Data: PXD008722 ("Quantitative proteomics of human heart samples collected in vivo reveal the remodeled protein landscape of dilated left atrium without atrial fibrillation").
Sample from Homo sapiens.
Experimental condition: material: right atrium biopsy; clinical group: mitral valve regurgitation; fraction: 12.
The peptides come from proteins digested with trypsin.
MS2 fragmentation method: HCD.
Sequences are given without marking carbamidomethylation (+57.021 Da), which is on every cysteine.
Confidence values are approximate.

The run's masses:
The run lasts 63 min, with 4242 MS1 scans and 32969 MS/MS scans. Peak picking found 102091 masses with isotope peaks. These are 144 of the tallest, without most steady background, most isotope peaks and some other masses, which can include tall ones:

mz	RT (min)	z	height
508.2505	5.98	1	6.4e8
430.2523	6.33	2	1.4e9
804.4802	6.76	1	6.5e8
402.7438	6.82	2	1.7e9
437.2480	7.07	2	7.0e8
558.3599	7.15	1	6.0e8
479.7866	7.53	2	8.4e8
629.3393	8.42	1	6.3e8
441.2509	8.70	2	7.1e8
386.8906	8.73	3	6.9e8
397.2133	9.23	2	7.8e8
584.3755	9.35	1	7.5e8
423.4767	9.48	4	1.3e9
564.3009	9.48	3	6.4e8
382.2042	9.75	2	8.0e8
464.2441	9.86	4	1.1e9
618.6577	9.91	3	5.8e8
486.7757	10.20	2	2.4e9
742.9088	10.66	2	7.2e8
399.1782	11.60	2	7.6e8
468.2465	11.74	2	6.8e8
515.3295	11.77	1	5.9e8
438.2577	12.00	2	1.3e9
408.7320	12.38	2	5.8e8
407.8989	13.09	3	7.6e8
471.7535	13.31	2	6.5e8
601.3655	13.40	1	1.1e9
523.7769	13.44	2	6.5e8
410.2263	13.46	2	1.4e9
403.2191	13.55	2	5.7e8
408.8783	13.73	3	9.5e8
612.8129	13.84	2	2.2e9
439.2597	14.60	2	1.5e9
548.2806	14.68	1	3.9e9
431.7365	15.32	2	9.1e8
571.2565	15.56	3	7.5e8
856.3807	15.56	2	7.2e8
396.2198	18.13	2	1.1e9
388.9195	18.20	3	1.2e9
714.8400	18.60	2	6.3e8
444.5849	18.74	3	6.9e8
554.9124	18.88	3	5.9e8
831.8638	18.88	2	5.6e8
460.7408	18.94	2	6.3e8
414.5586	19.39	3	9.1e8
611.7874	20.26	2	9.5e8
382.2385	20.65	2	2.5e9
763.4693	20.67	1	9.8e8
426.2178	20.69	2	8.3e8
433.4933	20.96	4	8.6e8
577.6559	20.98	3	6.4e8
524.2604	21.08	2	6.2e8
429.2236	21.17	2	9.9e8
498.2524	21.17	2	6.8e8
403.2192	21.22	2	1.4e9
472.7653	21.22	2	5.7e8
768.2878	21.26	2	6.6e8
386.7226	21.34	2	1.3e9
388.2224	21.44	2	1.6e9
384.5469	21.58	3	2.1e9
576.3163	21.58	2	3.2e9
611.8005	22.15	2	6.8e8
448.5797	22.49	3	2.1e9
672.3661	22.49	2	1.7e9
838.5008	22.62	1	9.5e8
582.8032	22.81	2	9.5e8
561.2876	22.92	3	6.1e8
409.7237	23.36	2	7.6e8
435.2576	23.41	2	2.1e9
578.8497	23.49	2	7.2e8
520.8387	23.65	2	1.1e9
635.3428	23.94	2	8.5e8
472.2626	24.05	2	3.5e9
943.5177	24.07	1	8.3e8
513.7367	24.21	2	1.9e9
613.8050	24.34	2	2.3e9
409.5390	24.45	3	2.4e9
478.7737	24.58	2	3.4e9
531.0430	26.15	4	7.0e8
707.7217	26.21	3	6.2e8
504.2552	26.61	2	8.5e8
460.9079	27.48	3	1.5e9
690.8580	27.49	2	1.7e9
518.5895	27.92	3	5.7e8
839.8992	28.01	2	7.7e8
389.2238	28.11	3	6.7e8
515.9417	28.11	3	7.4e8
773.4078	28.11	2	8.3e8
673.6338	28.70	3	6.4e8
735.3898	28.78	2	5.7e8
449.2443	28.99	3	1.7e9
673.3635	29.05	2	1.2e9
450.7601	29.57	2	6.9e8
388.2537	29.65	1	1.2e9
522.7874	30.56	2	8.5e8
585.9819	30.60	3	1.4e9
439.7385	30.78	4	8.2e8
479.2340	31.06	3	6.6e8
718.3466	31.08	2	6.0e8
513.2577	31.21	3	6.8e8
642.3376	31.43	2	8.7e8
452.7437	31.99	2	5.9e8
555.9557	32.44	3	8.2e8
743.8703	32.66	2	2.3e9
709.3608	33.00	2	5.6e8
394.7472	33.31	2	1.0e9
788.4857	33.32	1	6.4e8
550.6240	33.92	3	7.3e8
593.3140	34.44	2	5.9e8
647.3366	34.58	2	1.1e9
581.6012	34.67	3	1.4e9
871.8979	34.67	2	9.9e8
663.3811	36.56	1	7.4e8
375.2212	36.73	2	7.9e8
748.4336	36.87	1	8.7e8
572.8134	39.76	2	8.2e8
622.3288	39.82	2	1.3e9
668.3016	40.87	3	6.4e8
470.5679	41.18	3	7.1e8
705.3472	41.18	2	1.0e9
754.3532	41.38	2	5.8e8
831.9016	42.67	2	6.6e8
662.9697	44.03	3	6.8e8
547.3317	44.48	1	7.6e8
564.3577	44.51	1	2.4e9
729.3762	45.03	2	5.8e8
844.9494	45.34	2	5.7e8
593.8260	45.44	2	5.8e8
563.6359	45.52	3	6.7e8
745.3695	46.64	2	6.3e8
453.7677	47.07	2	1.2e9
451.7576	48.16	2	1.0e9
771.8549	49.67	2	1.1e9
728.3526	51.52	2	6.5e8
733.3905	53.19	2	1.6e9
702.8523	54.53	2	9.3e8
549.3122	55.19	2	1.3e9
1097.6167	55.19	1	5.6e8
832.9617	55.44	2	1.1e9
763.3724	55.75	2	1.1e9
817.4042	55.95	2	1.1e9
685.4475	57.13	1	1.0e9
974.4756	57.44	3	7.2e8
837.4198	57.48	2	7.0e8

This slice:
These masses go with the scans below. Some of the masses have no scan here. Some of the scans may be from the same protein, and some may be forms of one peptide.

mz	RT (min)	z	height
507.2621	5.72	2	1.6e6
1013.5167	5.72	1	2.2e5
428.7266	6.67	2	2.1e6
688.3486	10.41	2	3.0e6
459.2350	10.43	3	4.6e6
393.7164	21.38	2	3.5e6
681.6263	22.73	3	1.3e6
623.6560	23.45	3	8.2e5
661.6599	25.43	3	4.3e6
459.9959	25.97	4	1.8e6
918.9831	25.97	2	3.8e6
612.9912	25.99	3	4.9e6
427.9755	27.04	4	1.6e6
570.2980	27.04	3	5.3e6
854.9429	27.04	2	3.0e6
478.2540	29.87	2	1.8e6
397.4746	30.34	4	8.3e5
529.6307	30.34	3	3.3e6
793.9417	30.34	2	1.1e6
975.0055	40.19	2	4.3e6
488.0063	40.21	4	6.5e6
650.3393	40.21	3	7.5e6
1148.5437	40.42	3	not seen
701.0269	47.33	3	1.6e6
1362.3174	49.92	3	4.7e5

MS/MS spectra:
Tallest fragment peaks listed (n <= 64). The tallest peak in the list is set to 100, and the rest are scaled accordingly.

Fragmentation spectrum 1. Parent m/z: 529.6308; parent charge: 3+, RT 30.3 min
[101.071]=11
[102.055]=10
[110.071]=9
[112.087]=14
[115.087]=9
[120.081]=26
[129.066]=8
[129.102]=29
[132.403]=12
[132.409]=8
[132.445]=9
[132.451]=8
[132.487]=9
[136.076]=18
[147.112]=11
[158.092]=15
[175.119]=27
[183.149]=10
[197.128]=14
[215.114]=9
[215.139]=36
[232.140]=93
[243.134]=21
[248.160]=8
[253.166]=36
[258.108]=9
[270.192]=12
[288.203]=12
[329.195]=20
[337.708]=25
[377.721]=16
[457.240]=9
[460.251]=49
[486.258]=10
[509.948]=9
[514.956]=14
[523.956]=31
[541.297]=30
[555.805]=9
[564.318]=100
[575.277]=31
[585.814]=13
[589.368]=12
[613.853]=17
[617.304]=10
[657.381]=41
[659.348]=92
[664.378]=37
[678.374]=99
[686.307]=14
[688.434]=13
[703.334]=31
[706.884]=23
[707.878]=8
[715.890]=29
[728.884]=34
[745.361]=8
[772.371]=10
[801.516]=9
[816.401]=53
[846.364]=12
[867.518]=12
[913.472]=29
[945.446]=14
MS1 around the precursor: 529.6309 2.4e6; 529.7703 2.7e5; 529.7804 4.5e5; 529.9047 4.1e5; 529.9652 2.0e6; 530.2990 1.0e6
Rank 1: LRFTRPLQDVEGR
ID confidence: firm, 99%
Source protein: Obscurin-like protein 1 (OBSL1, O75147)
Fragment matches:
175.119: y1+
232.140: y2+
460.251: y4+
575.277: y5+
703.334: y6+
913.472: y8+
457.240: y8++
585.814: y10++
659.348: y11++
270.192: b2+
337.708: b5++
564.318: b9++
613.853: b10++
678.374: b11++
706.884: b12++
158.092: y1-NH3+
215.114: y2-NH3+
686.307: y6-NH3+
728.884: y12-NH3++
253.166: b2-NH3+
657.381: b5-NH3+
329.195: b5-NH3++
377.721: b6-NH3++
867.518: b7-NH3+
555.805: b9-NH3++
523.956: precursor-NH3+++
101.071: immonium Q
102.055: immonium E
112.087: immonium R-NH3
120.081: immonium F

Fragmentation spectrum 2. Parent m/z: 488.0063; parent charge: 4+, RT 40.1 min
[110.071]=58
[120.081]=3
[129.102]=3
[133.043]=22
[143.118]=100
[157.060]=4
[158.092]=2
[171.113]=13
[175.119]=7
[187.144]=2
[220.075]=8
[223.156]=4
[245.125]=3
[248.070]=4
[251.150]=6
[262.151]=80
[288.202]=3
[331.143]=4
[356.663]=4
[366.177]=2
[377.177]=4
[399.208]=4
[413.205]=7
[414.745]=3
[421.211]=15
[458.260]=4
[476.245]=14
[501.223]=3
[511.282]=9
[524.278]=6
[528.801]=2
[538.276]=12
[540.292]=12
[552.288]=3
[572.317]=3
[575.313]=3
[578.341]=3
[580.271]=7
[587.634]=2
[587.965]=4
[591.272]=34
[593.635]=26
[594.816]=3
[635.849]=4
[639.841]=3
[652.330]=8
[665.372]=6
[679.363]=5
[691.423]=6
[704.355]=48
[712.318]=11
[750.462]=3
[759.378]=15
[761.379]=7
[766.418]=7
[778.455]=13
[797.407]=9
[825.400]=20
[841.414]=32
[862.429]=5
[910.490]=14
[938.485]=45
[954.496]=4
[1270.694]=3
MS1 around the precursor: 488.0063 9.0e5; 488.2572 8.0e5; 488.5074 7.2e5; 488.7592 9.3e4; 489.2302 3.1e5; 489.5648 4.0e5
Rank 1: GLCSPRPNILHLDVDSR
ID confidence: firm, 99%
Source protein: Integrin alpha-7 (ITGA7, Q13683)
Fragment matches:
175.119: y1+
262.151: y2+
377.177: y3+
476.245: y4+
591.272: y5+
704.355: y6+
841.414: y7+
421.211: y7++
954.496: y8+
639.841: y11++
766.418: y13++
511.282: y13+++
540.292: y14+++
593.635: y15+++
171.113: b2+
331.143: b3+
158.092: y1-NH3+
245.125: y2-NH3+
143.118: a2+
220.075: int. CS-CO
223.156: int. LH-CO
248.070: int. CS
251.150: int. LH
366.177: int. HLD
501.223: int. CSPR
578.341: int. PRPNI
691.423: int. PRPNIL
110.071: immonium H
133.043: immonium C(cam)

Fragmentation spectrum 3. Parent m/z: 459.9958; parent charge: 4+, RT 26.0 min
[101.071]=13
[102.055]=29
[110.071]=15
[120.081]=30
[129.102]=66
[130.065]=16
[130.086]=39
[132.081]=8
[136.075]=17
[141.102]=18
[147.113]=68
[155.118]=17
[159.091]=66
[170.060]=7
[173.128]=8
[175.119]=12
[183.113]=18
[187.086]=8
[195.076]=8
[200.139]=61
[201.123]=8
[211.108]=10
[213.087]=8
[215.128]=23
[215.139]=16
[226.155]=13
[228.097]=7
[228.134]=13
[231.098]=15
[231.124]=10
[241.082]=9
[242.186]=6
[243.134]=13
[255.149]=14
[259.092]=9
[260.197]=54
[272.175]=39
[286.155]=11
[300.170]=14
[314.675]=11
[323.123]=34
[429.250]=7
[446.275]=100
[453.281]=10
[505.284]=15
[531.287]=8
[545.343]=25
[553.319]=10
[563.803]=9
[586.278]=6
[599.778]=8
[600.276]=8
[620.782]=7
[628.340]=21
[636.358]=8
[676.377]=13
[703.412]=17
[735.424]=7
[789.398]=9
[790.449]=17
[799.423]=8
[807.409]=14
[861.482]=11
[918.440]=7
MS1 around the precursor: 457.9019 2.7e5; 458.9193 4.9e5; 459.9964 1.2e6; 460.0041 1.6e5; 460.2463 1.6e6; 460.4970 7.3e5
Rank 1: NLEEPKHQASGTVWLK
ID confidence: firm, 99%
Source protein: Integrin alpha-7 (ITGA7, Q13683)
Fragment matches:
147.113: y1+
260.197: y2+
446.275: y3+
545.343: y4+
703.412: y6+
790.449: y7+
861.482: y8+
563.803: y10++
676.377: y12++
228.134: b2+
129.102: y1-H2O+
130.086: y1-NH3+
242.186: y2-H2O+
429.250: y3-NH3+
215.128: y3-NH3++
211.108: b2-NH3+
200.139: a2+
173.128: int. TV-CO
183.113: int. TV-H2O
201.123: int. TV
215.139: int. LE-CO
226.155: int. PK
231.098: int. EE-CO
241.082: int. EE-H2O
243.134: int. LE
259.092: int. EE
272.175: int. WL-CO
286.155: int. VW
300.170: int. WL
101.071: immonium Q
102.055: immonium E
110.071: immonium H
159.091: immonium W

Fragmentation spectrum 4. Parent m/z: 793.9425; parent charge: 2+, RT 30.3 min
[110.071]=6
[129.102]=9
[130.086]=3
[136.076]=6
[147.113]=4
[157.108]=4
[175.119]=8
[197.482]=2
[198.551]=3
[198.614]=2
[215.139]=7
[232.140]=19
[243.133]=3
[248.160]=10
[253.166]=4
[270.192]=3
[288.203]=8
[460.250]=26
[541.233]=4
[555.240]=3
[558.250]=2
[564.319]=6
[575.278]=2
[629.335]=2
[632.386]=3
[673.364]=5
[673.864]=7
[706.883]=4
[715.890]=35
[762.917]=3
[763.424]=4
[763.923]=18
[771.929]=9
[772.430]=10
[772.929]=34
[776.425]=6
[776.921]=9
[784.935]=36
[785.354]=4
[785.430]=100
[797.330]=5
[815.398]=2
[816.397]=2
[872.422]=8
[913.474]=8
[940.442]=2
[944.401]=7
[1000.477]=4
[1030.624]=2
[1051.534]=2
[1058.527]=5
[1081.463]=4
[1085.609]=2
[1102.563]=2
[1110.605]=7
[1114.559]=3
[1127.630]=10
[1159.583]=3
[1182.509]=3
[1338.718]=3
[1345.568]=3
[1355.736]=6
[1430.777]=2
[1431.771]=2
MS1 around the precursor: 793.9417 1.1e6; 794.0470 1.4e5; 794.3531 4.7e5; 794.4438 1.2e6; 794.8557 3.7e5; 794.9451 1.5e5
Same neutral mass as scan 1, in a different charge state and at about the same time. The peaks in common include scan 1's b2+, b9++, b12++, y1+, y2+, y4+, y5+ and y8+.
Rank 1: LRFTRPLQDVEGR
ID confidence: firm, 98%
Source protein: Obscurin-like protein 1 (OBSL1, O75147)
Fragment matches:
175.119: y1+
232.140: y2+
460.250: y4+
575.278: y5+
913.474: y8+
270.192: b2+
1127.630: b9+
564.319: b9++
1355.736: b11+
706.883: b12++
157.108: y1-H2O+
558.250: y5-NH3+
253.166: b2-NH3+
1110.605: b9-NH3+
1338.718: b11-NH3+
784.935: precursor-H2O++
785.430: precursor-NH3++

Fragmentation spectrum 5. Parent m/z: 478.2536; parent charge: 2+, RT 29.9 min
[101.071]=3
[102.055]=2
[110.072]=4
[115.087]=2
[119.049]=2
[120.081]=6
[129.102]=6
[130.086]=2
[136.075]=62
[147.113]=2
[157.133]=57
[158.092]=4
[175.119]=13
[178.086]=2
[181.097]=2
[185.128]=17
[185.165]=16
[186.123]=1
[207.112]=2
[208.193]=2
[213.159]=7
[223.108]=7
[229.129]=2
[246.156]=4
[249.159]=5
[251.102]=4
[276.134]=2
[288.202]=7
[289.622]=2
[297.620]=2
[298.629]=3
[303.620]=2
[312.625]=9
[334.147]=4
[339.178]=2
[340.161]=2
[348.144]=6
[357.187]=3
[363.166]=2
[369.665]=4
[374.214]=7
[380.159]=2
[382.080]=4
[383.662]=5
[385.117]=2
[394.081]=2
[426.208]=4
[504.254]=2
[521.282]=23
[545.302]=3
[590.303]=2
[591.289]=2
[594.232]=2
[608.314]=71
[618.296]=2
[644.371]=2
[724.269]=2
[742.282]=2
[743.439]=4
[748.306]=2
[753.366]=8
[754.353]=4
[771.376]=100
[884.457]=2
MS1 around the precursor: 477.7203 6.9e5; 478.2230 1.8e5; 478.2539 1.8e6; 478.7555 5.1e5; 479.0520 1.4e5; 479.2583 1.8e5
Rank 1: ALYSFQAR
ID confidence: firm, 99%
Source protein: Nostrin (NOSTRIN, Q8IVI9)
Fragment matches:
175.119: y1+
246.156: y2+
374.214: y3+
521.282: y4+
608.314: y5+
771.376: y6+
884.457: y7+
185.128: b2+
158.092: y1-NH3+
229.129: y2-NH3+
357.187: y3-NH3+
504.254: y4-NH3+
590.303: y5-H2O+
591.289: y5-NH3+
753.366: y6-H2O+
754.353: y6-NH3+
157.133: a2+
223.108: int. YS-CO
251.102: int. YS
276.134: int. FQ
363.166: int. SFQ
101.071: immonium Q
120.081: immonium F
136.075: immonium Y

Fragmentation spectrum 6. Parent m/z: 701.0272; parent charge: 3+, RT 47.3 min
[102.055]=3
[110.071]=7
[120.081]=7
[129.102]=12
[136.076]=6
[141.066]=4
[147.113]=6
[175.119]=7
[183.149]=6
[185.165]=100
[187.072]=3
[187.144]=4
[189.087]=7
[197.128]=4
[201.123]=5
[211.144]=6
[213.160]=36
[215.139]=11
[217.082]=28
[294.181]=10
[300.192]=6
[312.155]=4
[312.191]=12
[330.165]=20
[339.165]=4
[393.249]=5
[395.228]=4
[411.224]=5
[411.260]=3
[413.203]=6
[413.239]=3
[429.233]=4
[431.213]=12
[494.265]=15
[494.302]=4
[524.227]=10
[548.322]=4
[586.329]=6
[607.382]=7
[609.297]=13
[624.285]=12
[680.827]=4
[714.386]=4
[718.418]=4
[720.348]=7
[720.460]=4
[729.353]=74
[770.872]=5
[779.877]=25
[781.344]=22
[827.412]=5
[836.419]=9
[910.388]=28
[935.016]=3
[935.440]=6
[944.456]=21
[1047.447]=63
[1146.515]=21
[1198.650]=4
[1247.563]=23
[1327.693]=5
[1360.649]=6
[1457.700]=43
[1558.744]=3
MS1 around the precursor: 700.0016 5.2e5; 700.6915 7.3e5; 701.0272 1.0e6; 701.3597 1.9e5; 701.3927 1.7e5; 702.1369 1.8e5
Rank 1: LVSELTPLTVHEGDDATFR isolated at M+1
ID confidence: firm, 99%
Source protein: Obscurin-like protein 1 (OBSL1, O75147)
Fragment matches:
175.119: y1+
609.297: y5+
781.344: y7+
910.388: y8+
1047.447: y9+
524.227: y9++
1146.515: y10+
1247.563: y11+
624.285: y11++
1360.649: y12+
680.827: y12++
1457.700: y13+
729.353: y13++
1558.744: y14+
779.877: y14++
836.419: y15++
944.456: y17++
213.160: b2+
300.192: b3+
429.233: b4+
720.348: y13-H2O++
770.872: y14-H2O++
827.412: y15-H2O++
411.224: b4-H2O+
185.165: a2+
183.149: int. PL-CO
187.072: int. EG
187.144: int. LT-CO
189.087: int. SE-CO
197.128: int. LT-H2O
201.123: int. TV
211.144: int. PL
215.139: int. LT
217.082: int. SE
294.181: int. LTP-H2O
312.155: int. SEL-H2O
312.191: int. LTP
330.165: int. SEL
411.260: int. PLTV
413.239: int. TPLT
431.213: int. SELT
548.322: int. PLTVH
102.055: immonium E
110.071: immonium H
120.081: immonium F

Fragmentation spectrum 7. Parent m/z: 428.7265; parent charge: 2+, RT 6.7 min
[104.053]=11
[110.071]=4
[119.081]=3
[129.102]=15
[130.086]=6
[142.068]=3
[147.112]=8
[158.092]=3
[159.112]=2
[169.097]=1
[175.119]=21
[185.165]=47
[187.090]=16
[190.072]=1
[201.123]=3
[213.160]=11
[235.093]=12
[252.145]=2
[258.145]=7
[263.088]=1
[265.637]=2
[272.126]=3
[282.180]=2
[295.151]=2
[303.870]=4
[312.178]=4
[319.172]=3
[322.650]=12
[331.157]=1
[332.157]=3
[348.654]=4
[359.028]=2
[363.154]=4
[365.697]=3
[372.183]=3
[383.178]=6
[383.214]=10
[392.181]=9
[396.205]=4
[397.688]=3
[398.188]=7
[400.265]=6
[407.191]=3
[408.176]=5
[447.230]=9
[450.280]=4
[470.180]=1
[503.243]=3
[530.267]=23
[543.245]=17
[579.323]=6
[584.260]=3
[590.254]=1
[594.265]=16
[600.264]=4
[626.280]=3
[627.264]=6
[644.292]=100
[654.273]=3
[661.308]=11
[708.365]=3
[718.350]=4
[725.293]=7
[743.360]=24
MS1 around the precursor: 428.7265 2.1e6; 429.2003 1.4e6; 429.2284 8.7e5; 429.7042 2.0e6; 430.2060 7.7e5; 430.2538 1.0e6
Rank 1: IVTCAHR
ID confidence: firm, 99%
Source protein: Integrin alpha-7 (ITGA7, Q13683)
Fragment matches:
175.119: y1+
312.178: y2+
383.214: y3+
543.245: y4+
272.126: y4++
644.292: y5+
322.650: y5++
743.360: y6+
372.183: y6++
213.160: b2+
158.092: y1-NH3+
295.151: y2-NH3+
626.280: y5-H2O+
627.264: y5-NH3+
185.165: a2+
201.123: int. VT
470.180: int. TCAH
110.071: immonium H

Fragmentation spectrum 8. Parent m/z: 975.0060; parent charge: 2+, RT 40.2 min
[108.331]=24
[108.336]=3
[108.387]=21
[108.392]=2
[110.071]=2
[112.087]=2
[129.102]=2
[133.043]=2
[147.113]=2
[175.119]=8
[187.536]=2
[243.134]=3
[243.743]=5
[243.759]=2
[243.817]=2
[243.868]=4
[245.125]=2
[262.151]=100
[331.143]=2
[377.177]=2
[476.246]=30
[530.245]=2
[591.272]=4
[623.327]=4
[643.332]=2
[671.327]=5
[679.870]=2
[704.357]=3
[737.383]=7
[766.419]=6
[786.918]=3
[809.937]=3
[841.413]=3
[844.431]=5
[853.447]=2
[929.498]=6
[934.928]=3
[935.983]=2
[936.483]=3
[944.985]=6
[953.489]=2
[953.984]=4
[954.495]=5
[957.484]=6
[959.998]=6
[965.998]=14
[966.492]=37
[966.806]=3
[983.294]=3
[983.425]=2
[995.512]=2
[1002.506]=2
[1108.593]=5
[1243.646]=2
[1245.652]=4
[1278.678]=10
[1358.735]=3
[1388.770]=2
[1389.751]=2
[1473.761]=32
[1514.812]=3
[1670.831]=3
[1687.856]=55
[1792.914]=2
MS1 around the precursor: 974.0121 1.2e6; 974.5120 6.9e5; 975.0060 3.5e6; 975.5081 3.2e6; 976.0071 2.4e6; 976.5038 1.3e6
The same neutral mass as scan 2, in a different charge state and at about the same time. Recurring here: scan 2's y2+, y3+, y4+, y5+, y6+, y7+, y8+ and y13++.
Rank 1: GLCSPRPNILHLDVDSR
ID confidence: firm, 99%
Source protein: Integrin alpha-7 (ITGA7, Q13683)
Fragment matches:
175.119: y1+
262.151: y2+
377.177: y3+
476.246: y4+
591.272: y5+
704.357: y6+
841.413: y7+
954.495: y8+
1278.678: y11+
766.419: y13++
809.937: y14++
331.143: b3+
671.327: b6+
995.512: b9+
1108.593: b10+
1245.652: b11+
623.327: b11++
1358.735: b12+
679.870: b12++
1473.761: b13+
737.383: b13++
786.918: b14++
1687.856: b15+
844.431: b15++
245.125: y2-NH3+
936.483: y8-H2O+
1514.812: y13-NH3+
1670.831: b15-NH3+
643.332: a6+
965.998: precursor-H2O++
966.492: precursor-NH3++
110.071: immonium H
112.087: immonium R-NH3
133.043: immonium C(cam)

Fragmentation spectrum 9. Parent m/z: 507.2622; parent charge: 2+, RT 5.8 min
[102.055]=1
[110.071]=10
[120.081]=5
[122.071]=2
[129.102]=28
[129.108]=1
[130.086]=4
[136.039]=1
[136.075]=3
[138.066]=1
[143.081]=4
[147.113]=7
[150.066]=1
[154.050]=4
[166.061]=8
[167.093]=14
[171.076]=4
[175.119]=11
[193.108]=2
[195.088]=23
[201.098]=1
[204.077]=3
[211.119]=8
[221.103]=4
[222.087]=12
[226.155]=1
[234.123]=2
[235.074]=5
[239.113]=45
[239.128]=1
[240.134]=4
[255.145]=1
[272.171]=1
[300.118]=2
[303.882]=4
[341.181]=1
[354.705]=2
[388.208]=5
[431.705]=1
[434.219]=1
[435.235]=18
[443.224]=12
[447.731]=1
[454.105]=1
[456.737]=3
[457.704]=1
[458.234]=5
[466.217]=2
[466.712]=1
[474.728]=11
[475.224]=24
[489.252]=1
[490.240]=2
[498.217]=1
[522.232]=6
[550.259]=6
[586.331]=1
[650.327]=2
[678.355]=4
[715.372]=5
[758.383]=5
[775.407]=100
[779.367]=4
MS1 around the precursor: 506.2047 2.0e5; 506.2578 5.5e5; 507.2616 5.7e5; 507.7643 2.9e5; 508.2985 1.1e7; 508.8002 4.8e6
Rank 1: THPKDYPR
ID confidence: firm, 99%
Source protein: Spondin-1 (SPON1, Q9HCB6)
Fragment matches:
175.119: y1+
272.171: y2+
435.235: y3+
550.259: y4+
678.355: y5+
775.407: y6+
388.208: y6++
456.737: y7++
239.113: b2+
255.145: y2-NH3+
758.383: y6-NH3+
447.731: y7-H2O++
221.103: b2-H2O+
211.119: a2+
226.155: int. PK
341.181: int. PKD
110.071: immonium H
136.075: immonium Y

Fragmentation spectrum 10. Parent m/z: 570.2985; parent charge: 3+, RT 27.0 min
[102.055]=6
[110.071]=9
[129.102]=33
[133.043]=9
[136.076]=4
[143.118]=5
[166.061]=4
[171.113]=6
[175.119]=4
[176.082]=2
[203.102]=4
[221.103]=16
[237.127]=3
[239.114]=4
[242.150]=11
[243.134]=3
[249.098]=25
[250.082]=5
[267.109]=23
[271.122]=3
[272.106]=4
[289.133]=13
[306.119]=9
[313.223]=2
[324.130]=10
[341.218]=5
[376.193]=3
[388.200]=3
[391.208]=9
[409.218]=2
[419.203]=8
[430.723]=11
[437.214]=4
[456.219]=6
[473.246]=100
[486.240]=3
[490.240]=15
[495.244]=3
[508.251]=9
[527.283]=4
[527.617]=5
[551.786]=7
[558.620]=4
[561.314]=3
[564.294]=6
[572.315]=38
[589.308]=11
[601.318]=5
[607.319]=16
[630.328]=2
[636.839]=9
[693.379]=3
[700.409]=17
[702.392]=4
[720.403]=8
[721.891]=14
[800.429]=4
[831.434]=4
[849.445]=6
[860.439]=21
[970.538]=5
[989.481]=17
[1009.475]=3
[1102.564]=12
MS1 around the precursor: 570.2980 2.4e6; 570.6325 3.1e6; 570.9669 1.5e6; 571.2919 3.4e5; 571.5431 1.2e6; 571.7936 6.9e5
Rank 1: EHGIAVLECKVPNSR
ID confidence: firm, 99%
Source protein: Obscurin-like protein 1 (OBSL1, O75147)
Fragment matches:
175.119: y1+
376.193: y3+
473.246: y4+
237.127: y4++
572.315: y5+
700.409: y6+
860.439: y7+
430.723: y7++
989.481: y8+
495.244: y8++
1102.564: y9+
551.786: y9++
601.318: y10++
636.839: y11++
693.379: y12++
721.891: y13++
527.283: y14+++
267.109: b2+
324.130: b3+
437.214: b4+
508.251: b5+
607.319: b6+
720.403: b7+
849.445: b8+
1009.475: b9+
456.219: y4-NH3+
486.240: y8-H2O++
249.098: b2-H2O+
306.119: b3-H2O+
419.203: b4-H2O+
490.240: b5-H2O+
589.308: b6-H2O+
702.392: b7-H2O+
831.434: b8-H2O+
102.055: a1+
239.114: a2+
409.218: a4+
564.294: precursor-H2O+++
143.118: int. GI-CO
171.113: int. GI
242.150: int. GIA
243.134: int. LE
289.133: int. CK
341.218: int. GIAV
388.200: int. CKV
110.071: immonium H
133.043: immonium C(cam)
527.617: y14+++ 13C

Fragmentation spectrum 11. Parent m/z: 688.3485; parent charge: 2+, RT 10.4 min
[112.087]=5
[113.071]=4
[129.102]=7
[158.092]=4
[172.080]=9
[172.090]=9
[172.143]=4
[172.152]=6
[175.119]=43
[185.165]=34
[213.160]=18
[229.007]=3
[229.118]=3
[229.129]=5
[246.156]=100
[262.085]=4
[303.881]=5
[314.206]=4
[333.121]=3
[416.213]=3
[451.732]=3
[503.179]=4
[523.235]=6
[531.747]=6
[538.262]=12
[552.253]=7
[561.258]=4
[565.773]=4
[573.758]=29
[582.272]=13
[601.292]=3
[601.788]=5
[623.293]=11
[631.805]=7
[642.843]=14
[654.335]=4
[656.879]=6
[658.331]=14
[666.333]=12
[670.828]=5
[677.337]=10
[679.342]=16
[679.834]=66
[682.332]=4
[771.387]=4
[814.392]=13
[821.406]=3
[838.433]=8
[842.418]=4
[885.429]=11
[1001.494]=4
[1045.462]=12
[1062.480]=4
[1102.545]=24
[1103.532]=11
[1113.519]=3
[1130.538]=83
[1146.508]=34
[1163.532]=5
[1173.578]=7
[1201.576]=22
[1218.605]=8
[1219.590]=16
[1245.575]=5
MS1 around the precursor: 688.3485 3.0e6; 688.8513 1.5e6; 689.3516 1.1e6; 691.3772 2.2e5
Relative to scan 7, this peptide measures about 519.24 Da heavier. Shared peaks include scan 7's b2+ and y1+. Moved by the same mass, divided by the ion's charge: that scan's y4+ to 1062.480 (y8+ here), y4++ to 531.747 (y8++ here), y5+ to 1163.532 (y9+ here), y5++ to 582.272 (y9++ here), y6++ to 631.805 (y10++ here).
Rank 1: IVTCAHRYEAR
ID confidence: firm, 99%
Source protein: Integrin alpha-7 (ITGA7, Q13683)
Fragment matches:
175.119: y1+
246.156: y2+
538.262: y4+
416.213: y6++
451.732: y7++
1062.480: y8+
531.747: y8++
1163.532: y9+
582.272: y9++
631.805: y10++
213.160: b2+
314.206: b3+
682.332: b6+
838.433: b7+
1001.494: b8+
1130.538: b9+
565.773: b9++
1201.576: b10+
601.292: b10++
158.092: y1-NH3+
229.129: y2-NH3+
677.337: y5-NH3+
814.392: y6-NH3+
885.429: y7-NH3+
1045.462: y8-NH3+
523.235: y8-NH3++
1146.508: y9-NH3+
573.758: y9-NH3++
1245.575: y10-NH3+
623.293: y10-NH3++
821.406: b7-NH3+
1113.519: b9-NH3+
185.165: a2+
654.335: a6+
1102.545: a9+
1173.578: a10+
679.342: precursor-H2O++
679.834: precursor-NH3++
262.085: int. TC
333.121: int. TCA
112.087: immonium R-NH3
601.788: b10++ 13C

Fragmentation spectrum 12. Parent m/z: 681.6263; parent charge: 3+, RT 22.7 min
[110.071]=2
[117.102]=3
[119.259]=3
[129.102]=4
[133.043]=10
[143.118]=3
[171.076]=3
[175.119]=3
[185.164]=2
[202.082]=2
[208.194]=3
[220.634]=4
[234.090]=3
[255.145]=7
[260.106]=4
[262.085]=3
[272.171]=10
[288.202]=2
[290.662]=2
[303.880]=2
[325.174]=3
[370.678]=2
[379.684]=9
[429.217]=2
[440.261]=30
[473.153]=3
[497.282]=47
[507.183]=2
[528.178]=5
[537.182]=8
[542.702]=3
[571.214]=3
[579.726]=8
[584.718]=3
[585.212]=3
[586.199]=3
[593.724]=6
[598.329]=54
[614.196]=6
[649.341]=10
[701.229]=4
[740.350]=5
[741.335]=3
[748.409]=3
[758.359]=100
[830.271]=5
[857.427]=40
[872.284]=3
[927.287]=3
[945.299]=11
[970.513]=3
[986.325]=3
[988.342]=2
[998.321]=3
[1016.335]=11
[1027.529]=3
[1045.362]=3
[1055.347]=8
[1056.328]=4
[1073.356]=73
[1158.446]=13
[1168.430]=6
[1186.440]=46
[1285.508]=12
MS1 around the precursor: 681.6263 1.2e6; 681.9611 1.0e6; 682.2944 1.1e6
Rank 1: SNCDHSEDAGLVCTGPAPR
ID confidence: firm, 99%
Source protein: Soluble scavenger receptor cysteine-rich domain-containing protein SSC5D (SSC5D, A1L4H1)
Fragment matches:
175.119: y1+
272.171: y2+
440.261: y4+
220.634: y4++
497.282: y5+
598.329: y6+
758.359: y7+
379.684: y7++
857.427: y8+
429.217: y8++
970.513: y9+
1027.529: y10+
202.082: b2+
614.196: b5+
701.229: b6+
830.271: b7+
945.299: b8+
473.153: b8++
1016.335: b9+
1073.356: b10+
537.182: b10++
1186.440: b11+
593.724: b11++
1285.508: b12+
255.145: y2-NH3+
290.662: y6-H2O++
740.350: y7-H2O+
741.335: y7-NH3+
370.678: y7-H2O++
927.287: b8-H2O+
998.321: b9-H2O+
1055.347: b10-H2O+
1056.328: b10-NH3+
528.178: b10-H2O++
1168.430: b11-H2O+
584.718: b11-H2O++
585.212: b11-NH3++
586.199: a5+
988.342: a9+
1045.362: a10+
1158.446: a11+
234.090: int. CT-CO
260.106: int. VC
262.085: int. CT
110.071: immonium H
133.043: immonium C(cam)

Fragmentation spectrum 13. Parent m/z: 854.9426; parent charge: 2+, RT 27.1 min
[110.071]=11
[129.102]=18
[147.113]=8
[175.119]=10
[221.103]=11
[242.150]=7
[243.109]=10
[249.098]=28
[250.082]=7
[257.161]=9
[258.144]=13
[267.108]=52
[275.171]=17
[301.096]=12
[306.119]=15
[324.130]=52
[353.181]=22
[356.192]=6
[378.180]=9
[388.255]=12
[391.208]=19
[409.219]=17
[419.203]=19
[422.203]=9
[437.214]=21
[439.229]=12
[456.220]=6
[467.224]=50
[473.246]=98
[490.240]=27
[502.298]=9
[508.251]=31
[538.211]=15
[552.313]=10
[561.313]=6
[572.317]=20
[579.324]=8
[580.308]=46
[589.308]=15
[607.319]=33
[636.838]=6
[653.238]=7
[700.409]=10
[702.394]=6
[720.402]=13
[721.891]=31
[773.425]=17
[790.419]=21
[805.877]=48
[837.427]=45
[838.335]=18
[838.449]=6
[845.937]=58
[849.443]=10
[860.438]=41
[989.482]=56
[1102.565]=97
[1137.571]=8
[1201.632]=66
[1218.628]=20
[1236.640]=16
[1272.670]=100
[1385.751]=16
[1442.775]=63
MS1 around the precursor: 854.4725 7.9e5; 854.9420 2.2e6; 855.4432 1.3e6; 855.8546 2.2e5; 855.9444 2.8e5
The same neutral mass as scan 10, in a different charge state and at about the same time. The peaks in common include scan 10's y4+, y5+, y6+, y7+, y8+, y9+, y11++ and y13++.
Rank 1: EHGIAVLECKVPNSR
ID confidence: firm, 99%
Source protein: Obscurin-like protein 1 (OBSL1, O75147)
Fragment matches:
175.119: y1+
473.246: y4+
572.317: y5+
700.409: y6+
860.438: y7+
989.482: y8+
1102.565: y9+
1201.632: y10+
1272.670: y11+
636.838: y11++
1385.751: y12+
1442.775: y13+
721.891: y13++
790.419: y14++
267.108: b2+
324.130: b3+
437.214: b4+
508.251: b5+
607.319: b6+
720.402: b7+
849.443: b8+
1137.571: b10+
1236.640: b11+
456.220: y4-NH3+
249.098: b2-H2O+
306.119: b3-H2O+
419.203: b4-H2O+
490.240: b5-H2O+
589.308: b6-H2O+
702.394: b7-H2O+
1218.628: b11-H2O+
409.219: a4+
579.324: a6+
845.937: precursor-H2O++
242.150: int. GIA
110.071: immonium H

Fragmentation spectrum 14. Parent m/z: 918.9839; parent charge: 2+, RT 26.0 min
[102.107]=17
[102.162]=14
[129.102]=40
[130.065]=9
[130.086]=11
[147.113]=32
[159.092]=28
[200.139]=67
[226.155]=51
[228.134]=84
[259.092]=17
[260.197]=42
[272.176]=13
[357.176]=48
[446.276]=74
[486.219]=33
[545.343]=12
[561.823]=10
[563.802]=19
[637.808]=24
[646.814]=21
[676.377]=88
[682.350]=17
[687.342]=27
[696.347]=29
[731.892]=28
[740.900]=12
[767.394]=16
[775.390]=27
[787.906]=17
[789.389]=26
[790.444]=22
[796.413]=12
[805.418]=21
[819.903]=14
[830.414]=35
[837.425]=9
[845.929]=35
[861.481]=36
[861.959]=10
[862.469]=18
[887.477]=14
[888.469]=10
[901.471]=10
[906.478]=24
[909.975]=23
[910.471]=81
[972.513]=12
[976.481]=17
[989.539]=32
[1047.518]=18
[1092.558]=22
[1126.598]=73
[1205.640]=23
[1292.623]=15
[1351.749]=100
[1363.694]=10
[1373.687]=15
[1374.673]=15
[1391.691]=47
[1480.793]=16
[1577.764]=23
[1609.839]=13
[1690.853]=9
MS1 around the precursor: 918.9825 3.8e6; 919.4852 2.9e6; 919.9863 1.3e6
The same neutral mass as scan 3, at another charge and at about the same time. The peaks in common include that scan's y1+, y2+, y3+, y4+, y7+, y8+, y10++ and y12++.
Rank 1: NLEEPKHQASGTVWLK
ID confidence: firm, 99%
Source protein: Integrin alpha-7 (ITGA7, Q13683)
Fragment matches:
147.113: y1+
260.197: y2+
446.276: y3+
545.343: y4+
790.444: y7+
861.481: y8+
989.539: y9+
1126.598: y10+
563.802: y10++
1351.749: y12+
676.377: y12++
1480.793: y13+
740.900: y13++
1609.839: y14+
805.418: y14++
861.959: y15++
228.134: b2+
357.176: b3+
486.219: b4+
976.481: b8+
1047.518: b9+
1292.623: b12+
646.814: b12++
1391.691: b13+
696.347: b13++
1577.764: b14+
789.389: b14++
1690.853: b15+
845.929: b15++
129.102: y1-H2O+
130.086: y1-NH3+
972.513: y9-NH3+
731.892: y13-H2O++
796.413: y14-H2O++
830.414: b7-H2O+
637.808: b12-H2O++
1373.687: b13-H2O+
1374.673: b13-NH3+
687.342: b13-H2O++
200.139: a2+
1363.694: a13+
909.975: precursor-H2O++
910.471: precursor-NH3++
226.155: int. PK
259.092: int. EE
159.092: immonium W
862.469: y15++ 13C

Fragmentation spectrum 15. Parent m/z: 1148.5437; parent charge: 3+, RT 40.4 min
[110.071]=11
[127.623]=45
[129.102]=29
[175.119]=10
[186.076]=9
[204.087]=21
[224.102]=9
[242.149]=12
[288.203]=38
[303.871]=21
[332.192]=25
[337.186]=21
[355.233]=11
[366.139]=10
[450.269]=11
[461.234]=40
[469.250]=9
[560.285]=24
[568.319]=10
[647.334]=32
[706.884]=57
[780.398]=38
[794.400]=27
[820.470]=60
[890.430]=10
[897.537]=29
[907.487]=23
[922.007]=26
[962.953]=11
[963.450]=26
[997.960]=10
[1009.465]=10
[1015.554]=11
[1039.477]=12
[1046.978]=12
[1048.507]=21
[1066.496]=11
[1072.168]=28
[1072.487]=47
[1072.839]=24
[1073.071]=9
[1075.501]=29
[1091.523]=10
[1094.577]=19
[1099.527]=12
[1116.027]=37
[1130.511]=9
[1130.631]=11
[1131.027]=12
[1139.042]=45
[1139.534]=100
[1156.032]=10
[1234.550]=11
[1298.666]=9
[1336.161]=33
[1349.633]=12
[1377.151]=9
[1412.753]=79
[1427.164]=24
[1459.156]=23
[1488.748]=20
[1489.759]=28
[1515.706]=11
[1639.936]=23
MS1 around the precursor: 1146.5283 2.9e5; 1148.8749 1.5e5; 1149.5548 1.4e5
Rank 1: IDPTVTM[Oxidation]MQVEEKPDVTYSDVGGCKEQIEK isolated at M+1
ID confidence: speculative, 30%
Not ruled out: IDPTVTMM[Oxidation]QVEEKPDVTYSDVGGCKEQIEK isolated at M+1, speculative, 25%
Localization is not certain.
Source protein: 26S proteasome regulatory subunit 7 (PSMC2, P35998), if the peptide is right
Fragment matches under the best match:
1048.507: y9+
1349.633: y12+
962.953: y17++
1091.523: y19++
1156.032: y20++
1459.156: y25++
1072.168: y28+++
129.102: y1-H2O+
1427.164: y25-CH4SO++
1139.534: b20-H2O++
963.450: y17++ 13C

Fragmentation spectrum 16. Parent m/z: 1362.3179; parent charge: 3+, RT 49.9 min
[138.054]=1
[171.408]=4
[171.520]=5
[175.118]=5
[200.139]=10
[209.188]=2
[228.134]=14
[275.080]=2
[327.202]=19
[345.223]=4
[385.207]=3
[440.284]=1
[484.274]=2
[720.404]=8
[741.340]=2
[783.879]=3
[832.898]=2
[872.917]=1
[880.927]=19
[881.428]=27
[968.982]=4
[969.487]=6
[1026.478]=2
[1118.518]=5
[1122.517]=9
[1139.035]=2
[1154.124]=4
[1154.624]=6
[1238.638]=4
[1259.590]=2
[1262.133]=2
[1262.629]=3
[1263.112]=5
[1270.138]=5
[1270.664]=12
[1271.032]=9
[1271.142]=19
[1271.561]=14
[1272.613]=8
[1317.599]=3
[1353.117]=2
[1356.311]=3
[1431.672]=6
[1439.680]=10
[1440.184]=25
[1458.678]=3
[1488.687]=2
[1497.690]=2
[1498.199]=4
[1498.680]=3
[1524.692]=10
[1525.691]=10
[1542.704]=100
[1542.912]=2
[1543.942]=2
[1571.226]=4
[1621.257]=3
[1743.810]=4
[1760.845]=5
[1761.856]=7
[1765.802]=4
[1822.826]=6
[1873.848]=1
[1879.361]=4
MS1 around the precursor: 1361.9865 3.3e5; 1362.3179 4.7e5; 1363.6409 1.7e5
Rank 1: NLVINCEVFDPQEHENIN[Deamidated]GVPPHLGHPFHWGGHER isolated at M+2
ID confidence: fair, 80%
Not ruled out: NLVINCEVFDPQEHEN[Deamidated]INGVPPHLGHPFHWGGHER isolated at M+2, speculative, 5%
Source protein: Histidine-rich glycoprotein (HRG, P04196)
Fragment matches under the best match:
175.118: y1+
741.340: y6+
1122.517: y9+
1259.590: y10+
783.879: y13++
1760.845: y15+
880.927: y15++
1263.112: y22++
1440.184: y25++
1497.690: y26++
1571.226: y27++
228.134: b2+
327.202: b3+
440.284: b4+
1026.478: b17++
1743.810: y15-NH3+
1431.672: y25-NH3++
1488.687: y26-H2O++
200.139: a2+
385.207: int. IN[Deamidated]GV
881.428: y15++ 13C
1498.199: y26++ 13C
1761.856: y15+ 13C

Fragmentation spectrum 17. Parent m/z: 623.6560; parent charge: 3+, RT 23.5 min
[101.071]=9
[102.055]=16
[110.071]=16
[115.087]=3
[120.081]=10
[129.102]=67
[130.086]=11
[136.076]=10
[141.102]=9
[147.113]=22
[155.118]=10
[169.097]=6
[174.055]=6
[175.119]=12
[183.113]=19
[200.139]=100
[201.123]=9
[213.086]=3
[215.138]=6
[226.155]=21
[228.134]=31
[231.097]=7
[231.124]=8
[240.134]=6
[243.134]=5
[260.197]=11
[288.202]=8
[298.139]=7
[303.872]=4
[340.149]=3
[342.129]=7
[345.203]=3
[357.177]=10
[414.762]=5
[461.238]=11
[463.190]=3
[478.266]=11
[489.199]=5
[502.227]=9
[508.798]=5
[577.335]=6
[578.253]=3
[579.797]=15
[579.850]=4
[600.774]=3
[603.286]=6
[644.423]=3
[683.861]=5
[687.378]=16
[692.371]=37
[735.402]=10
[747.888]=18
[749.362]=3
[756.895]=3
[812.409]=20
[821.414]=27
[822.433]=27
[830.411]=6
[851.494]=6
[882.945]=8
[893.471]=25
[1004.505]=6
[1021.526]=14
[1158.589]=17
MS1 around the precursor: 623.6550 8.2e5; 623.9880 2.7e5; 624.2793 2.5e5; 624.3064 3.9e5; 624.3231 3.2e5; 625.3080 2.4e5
Against scan 3, the neutral mass is about 31.99 Da heavier. Recurring here: scan 3's b2+, y1+ and y2+. Shifted by that mass: that scan's y3+ to 478.266, y4+ to 577.335, y6+ to 735.402, y7+ to 822.433, y8+ to 893.471.
Rank 1: NLEEPKHQASGTVW[Dioxidation]LK
ID confidence: good, 90%
Source protein: Integrin alpha-7 (ITGA7, Q13683)
Fragment matches:
147.113: y1+
260.197: y2+
478.266: y3+
577.335: y4+
735.402: y6+
822.433: y7+
893.471: y8+
1021.526: y9+
1158.589: y10+
579.797: y10++
692.371: y12++
756.895: y13++
821.414: y14++
228.134: b2+
357.177: b3+
129.102: y1-H2O+
130.086: y1-NH3+
461.238: y3-NH3+
231.124: y3-NH3++
1004.505: y9-NH3+
683.861: y12-NH3++
747.888: y13-H2O++
812.409: y14-H2O++
340.149: b3-NH3+
830.411: b7-H2O+
200.139: a2+
183.113: int. TV-H2O
201.123: int. TV
215.138: int. LE-CO
226.155: int. PK
243.134: int. LE
101.071: immonium Q
102.055: immonium E
110.071: immonium H

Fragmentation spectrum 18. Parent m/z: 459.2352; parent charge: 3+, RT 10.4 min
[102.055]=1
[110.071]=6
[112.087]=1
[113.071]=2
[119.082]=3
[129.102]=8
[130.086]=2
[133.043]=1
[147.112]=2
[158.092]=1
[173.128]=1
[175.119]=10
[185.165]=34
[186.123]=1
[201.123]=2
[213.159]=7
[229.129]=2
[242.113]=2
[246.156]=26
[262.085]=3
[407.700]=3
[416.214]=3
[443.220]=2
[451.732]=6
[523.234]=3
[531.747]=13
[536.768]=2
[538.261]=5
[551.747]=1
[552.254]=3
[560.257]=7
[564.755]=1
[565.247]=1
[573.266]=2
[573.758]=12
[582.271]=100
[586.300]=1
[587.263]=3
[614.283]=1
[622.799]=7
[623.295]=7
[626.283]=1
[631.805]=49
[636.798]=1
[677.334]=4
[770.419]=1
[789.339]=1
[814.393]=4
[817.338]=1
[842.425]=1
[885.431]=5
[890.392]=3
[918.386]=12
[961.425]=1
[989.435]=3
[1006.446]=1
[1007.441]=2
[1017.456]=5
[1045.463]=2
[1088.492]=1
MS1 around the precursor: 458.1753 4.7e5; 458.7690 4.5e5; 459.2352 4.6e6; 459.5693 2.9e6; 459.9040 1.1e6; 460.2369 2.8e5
Same neutral mass as scan 11, in a different charge state and at about the same time. Recurring here: that scan's y1+, y2+, y4+, y6++, y7++, y8++, y9++ and y10++.
Rank 1: IVTCAHRYEAR
ID confidence: firm, 99%
Source protein: Integrin alpha-7 (ITGA7, Q13683)
Fragment matches:
175.119: y1+
246.156: y2+
538.261: y4+
416.214: y6++
451.732: y7++
531.747: y8++
582.271: y9++
631.805: y10++
213.159: b2+
158.092: y1-NH3+
229.129: y2-NH3+
677.334: y5-NH3+
814.393: y6-NH3+
407.700: y6-NH3++
885.431: y7-NH3+
443.220: y7-NH3++
1045.463: y8-NH3+
523.234: y8-NH3++
573.266: y9-H2O++
573.758: y9-NH3++
622.799: y10-H2O++
623.295: y10-NH3++
185.165: a2+
173.128: int. VT-CO
201.123: int. VT
262.085: int. TC
102.055: immonium E
110.071: immonium H
112.087: immonium R-NH3
133.043: immonium C(cam)

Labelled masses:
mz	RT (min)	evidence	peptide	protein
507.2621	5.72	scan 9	THPKDYPR	SPON1
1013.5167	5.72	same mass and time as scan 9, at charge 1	THPKDYPR	SPON1
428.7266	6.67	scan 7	IVTCAHR	ITGA7
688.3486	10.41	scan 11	IVTCAHRYEAR	ITGA7
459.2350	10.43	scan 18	IVTCAHRYEAR	ITGA7
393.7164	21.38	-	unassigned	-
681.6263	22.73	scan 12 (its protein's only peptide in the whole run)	SNCDHSEDAGLVCTGPAPR	SSC5D (rests on one peptide)
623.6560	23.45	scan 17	NLEEPKHQASGTVW[Dioxidation]LK	ITGA7
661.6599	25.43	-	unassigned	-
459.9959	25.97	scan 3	NLEEPKHQASGTVWLK	ITGA7
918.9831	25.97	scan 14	NLEEPKHQASGTVWLK	ITGA7
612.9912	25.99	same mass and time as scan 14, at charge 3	NLEEPKHQASGTVWLK	ITGA7
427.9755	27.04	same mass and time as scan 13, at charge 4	EHGIAVLECKVPNSR	OBSL1
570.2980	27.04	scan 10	EHGIAVLECKVPNSR	OBSL1
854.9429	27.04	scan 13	EHGIAVLECKVPNSR	OBSL1
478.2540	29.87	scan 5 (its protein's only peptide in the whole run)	ALYSFQAR	NOSTRIN (rests on one peptide)
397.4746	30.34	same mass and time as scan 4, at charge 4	LRFTRPLQDVEGR	OBSL1
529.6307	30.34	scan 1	LRFTRPLQDVEGR	OBSL1
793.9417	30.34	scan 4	LRFTRPLQDVEGR	OBSL1
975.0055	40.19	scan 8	GLCSPRPNILHLDVDSR	ITGA7
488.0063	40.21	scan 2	GLCSPRPNILHLDVDSR	ITGA7
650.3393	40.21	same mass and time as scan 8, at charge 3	GLCSPRPNILHLDVDSR	ITGA7
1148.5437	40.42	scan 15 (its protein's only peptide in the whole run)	IDPTVTM[Oxidation]MQVEEKPDVTYSDVGGCKEQIEK isolated at M+1 (only a guess)	PSMC2, if the peptide is right (rests on one peptide)
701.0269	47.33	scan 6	LVSELTPLTVHEGDDATFR isolated at M+1	OBSL1
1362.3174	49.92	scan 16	NLVINCEVFDPQEHENIN[Deamidated]GVPPHLGHPFHWGGHER isolated at M+2 (uncertain)	HRG

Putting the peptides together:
- Scans 1, 4, 6, 10 and 13: 3 peptides of Obscurin-like protein 1 (OBSL1, O75147). These scans cover residues 341-368 and 1362-1380 of its 1896 residues.
- Scans 2, 3, 7, 8, 11, 14, 17 and 18: 4 peptides of Integrin alpha-7 (ITGA7, Q13683). These scans cover residues 137-147, 593-608 and 937-953 of its 1181 residues.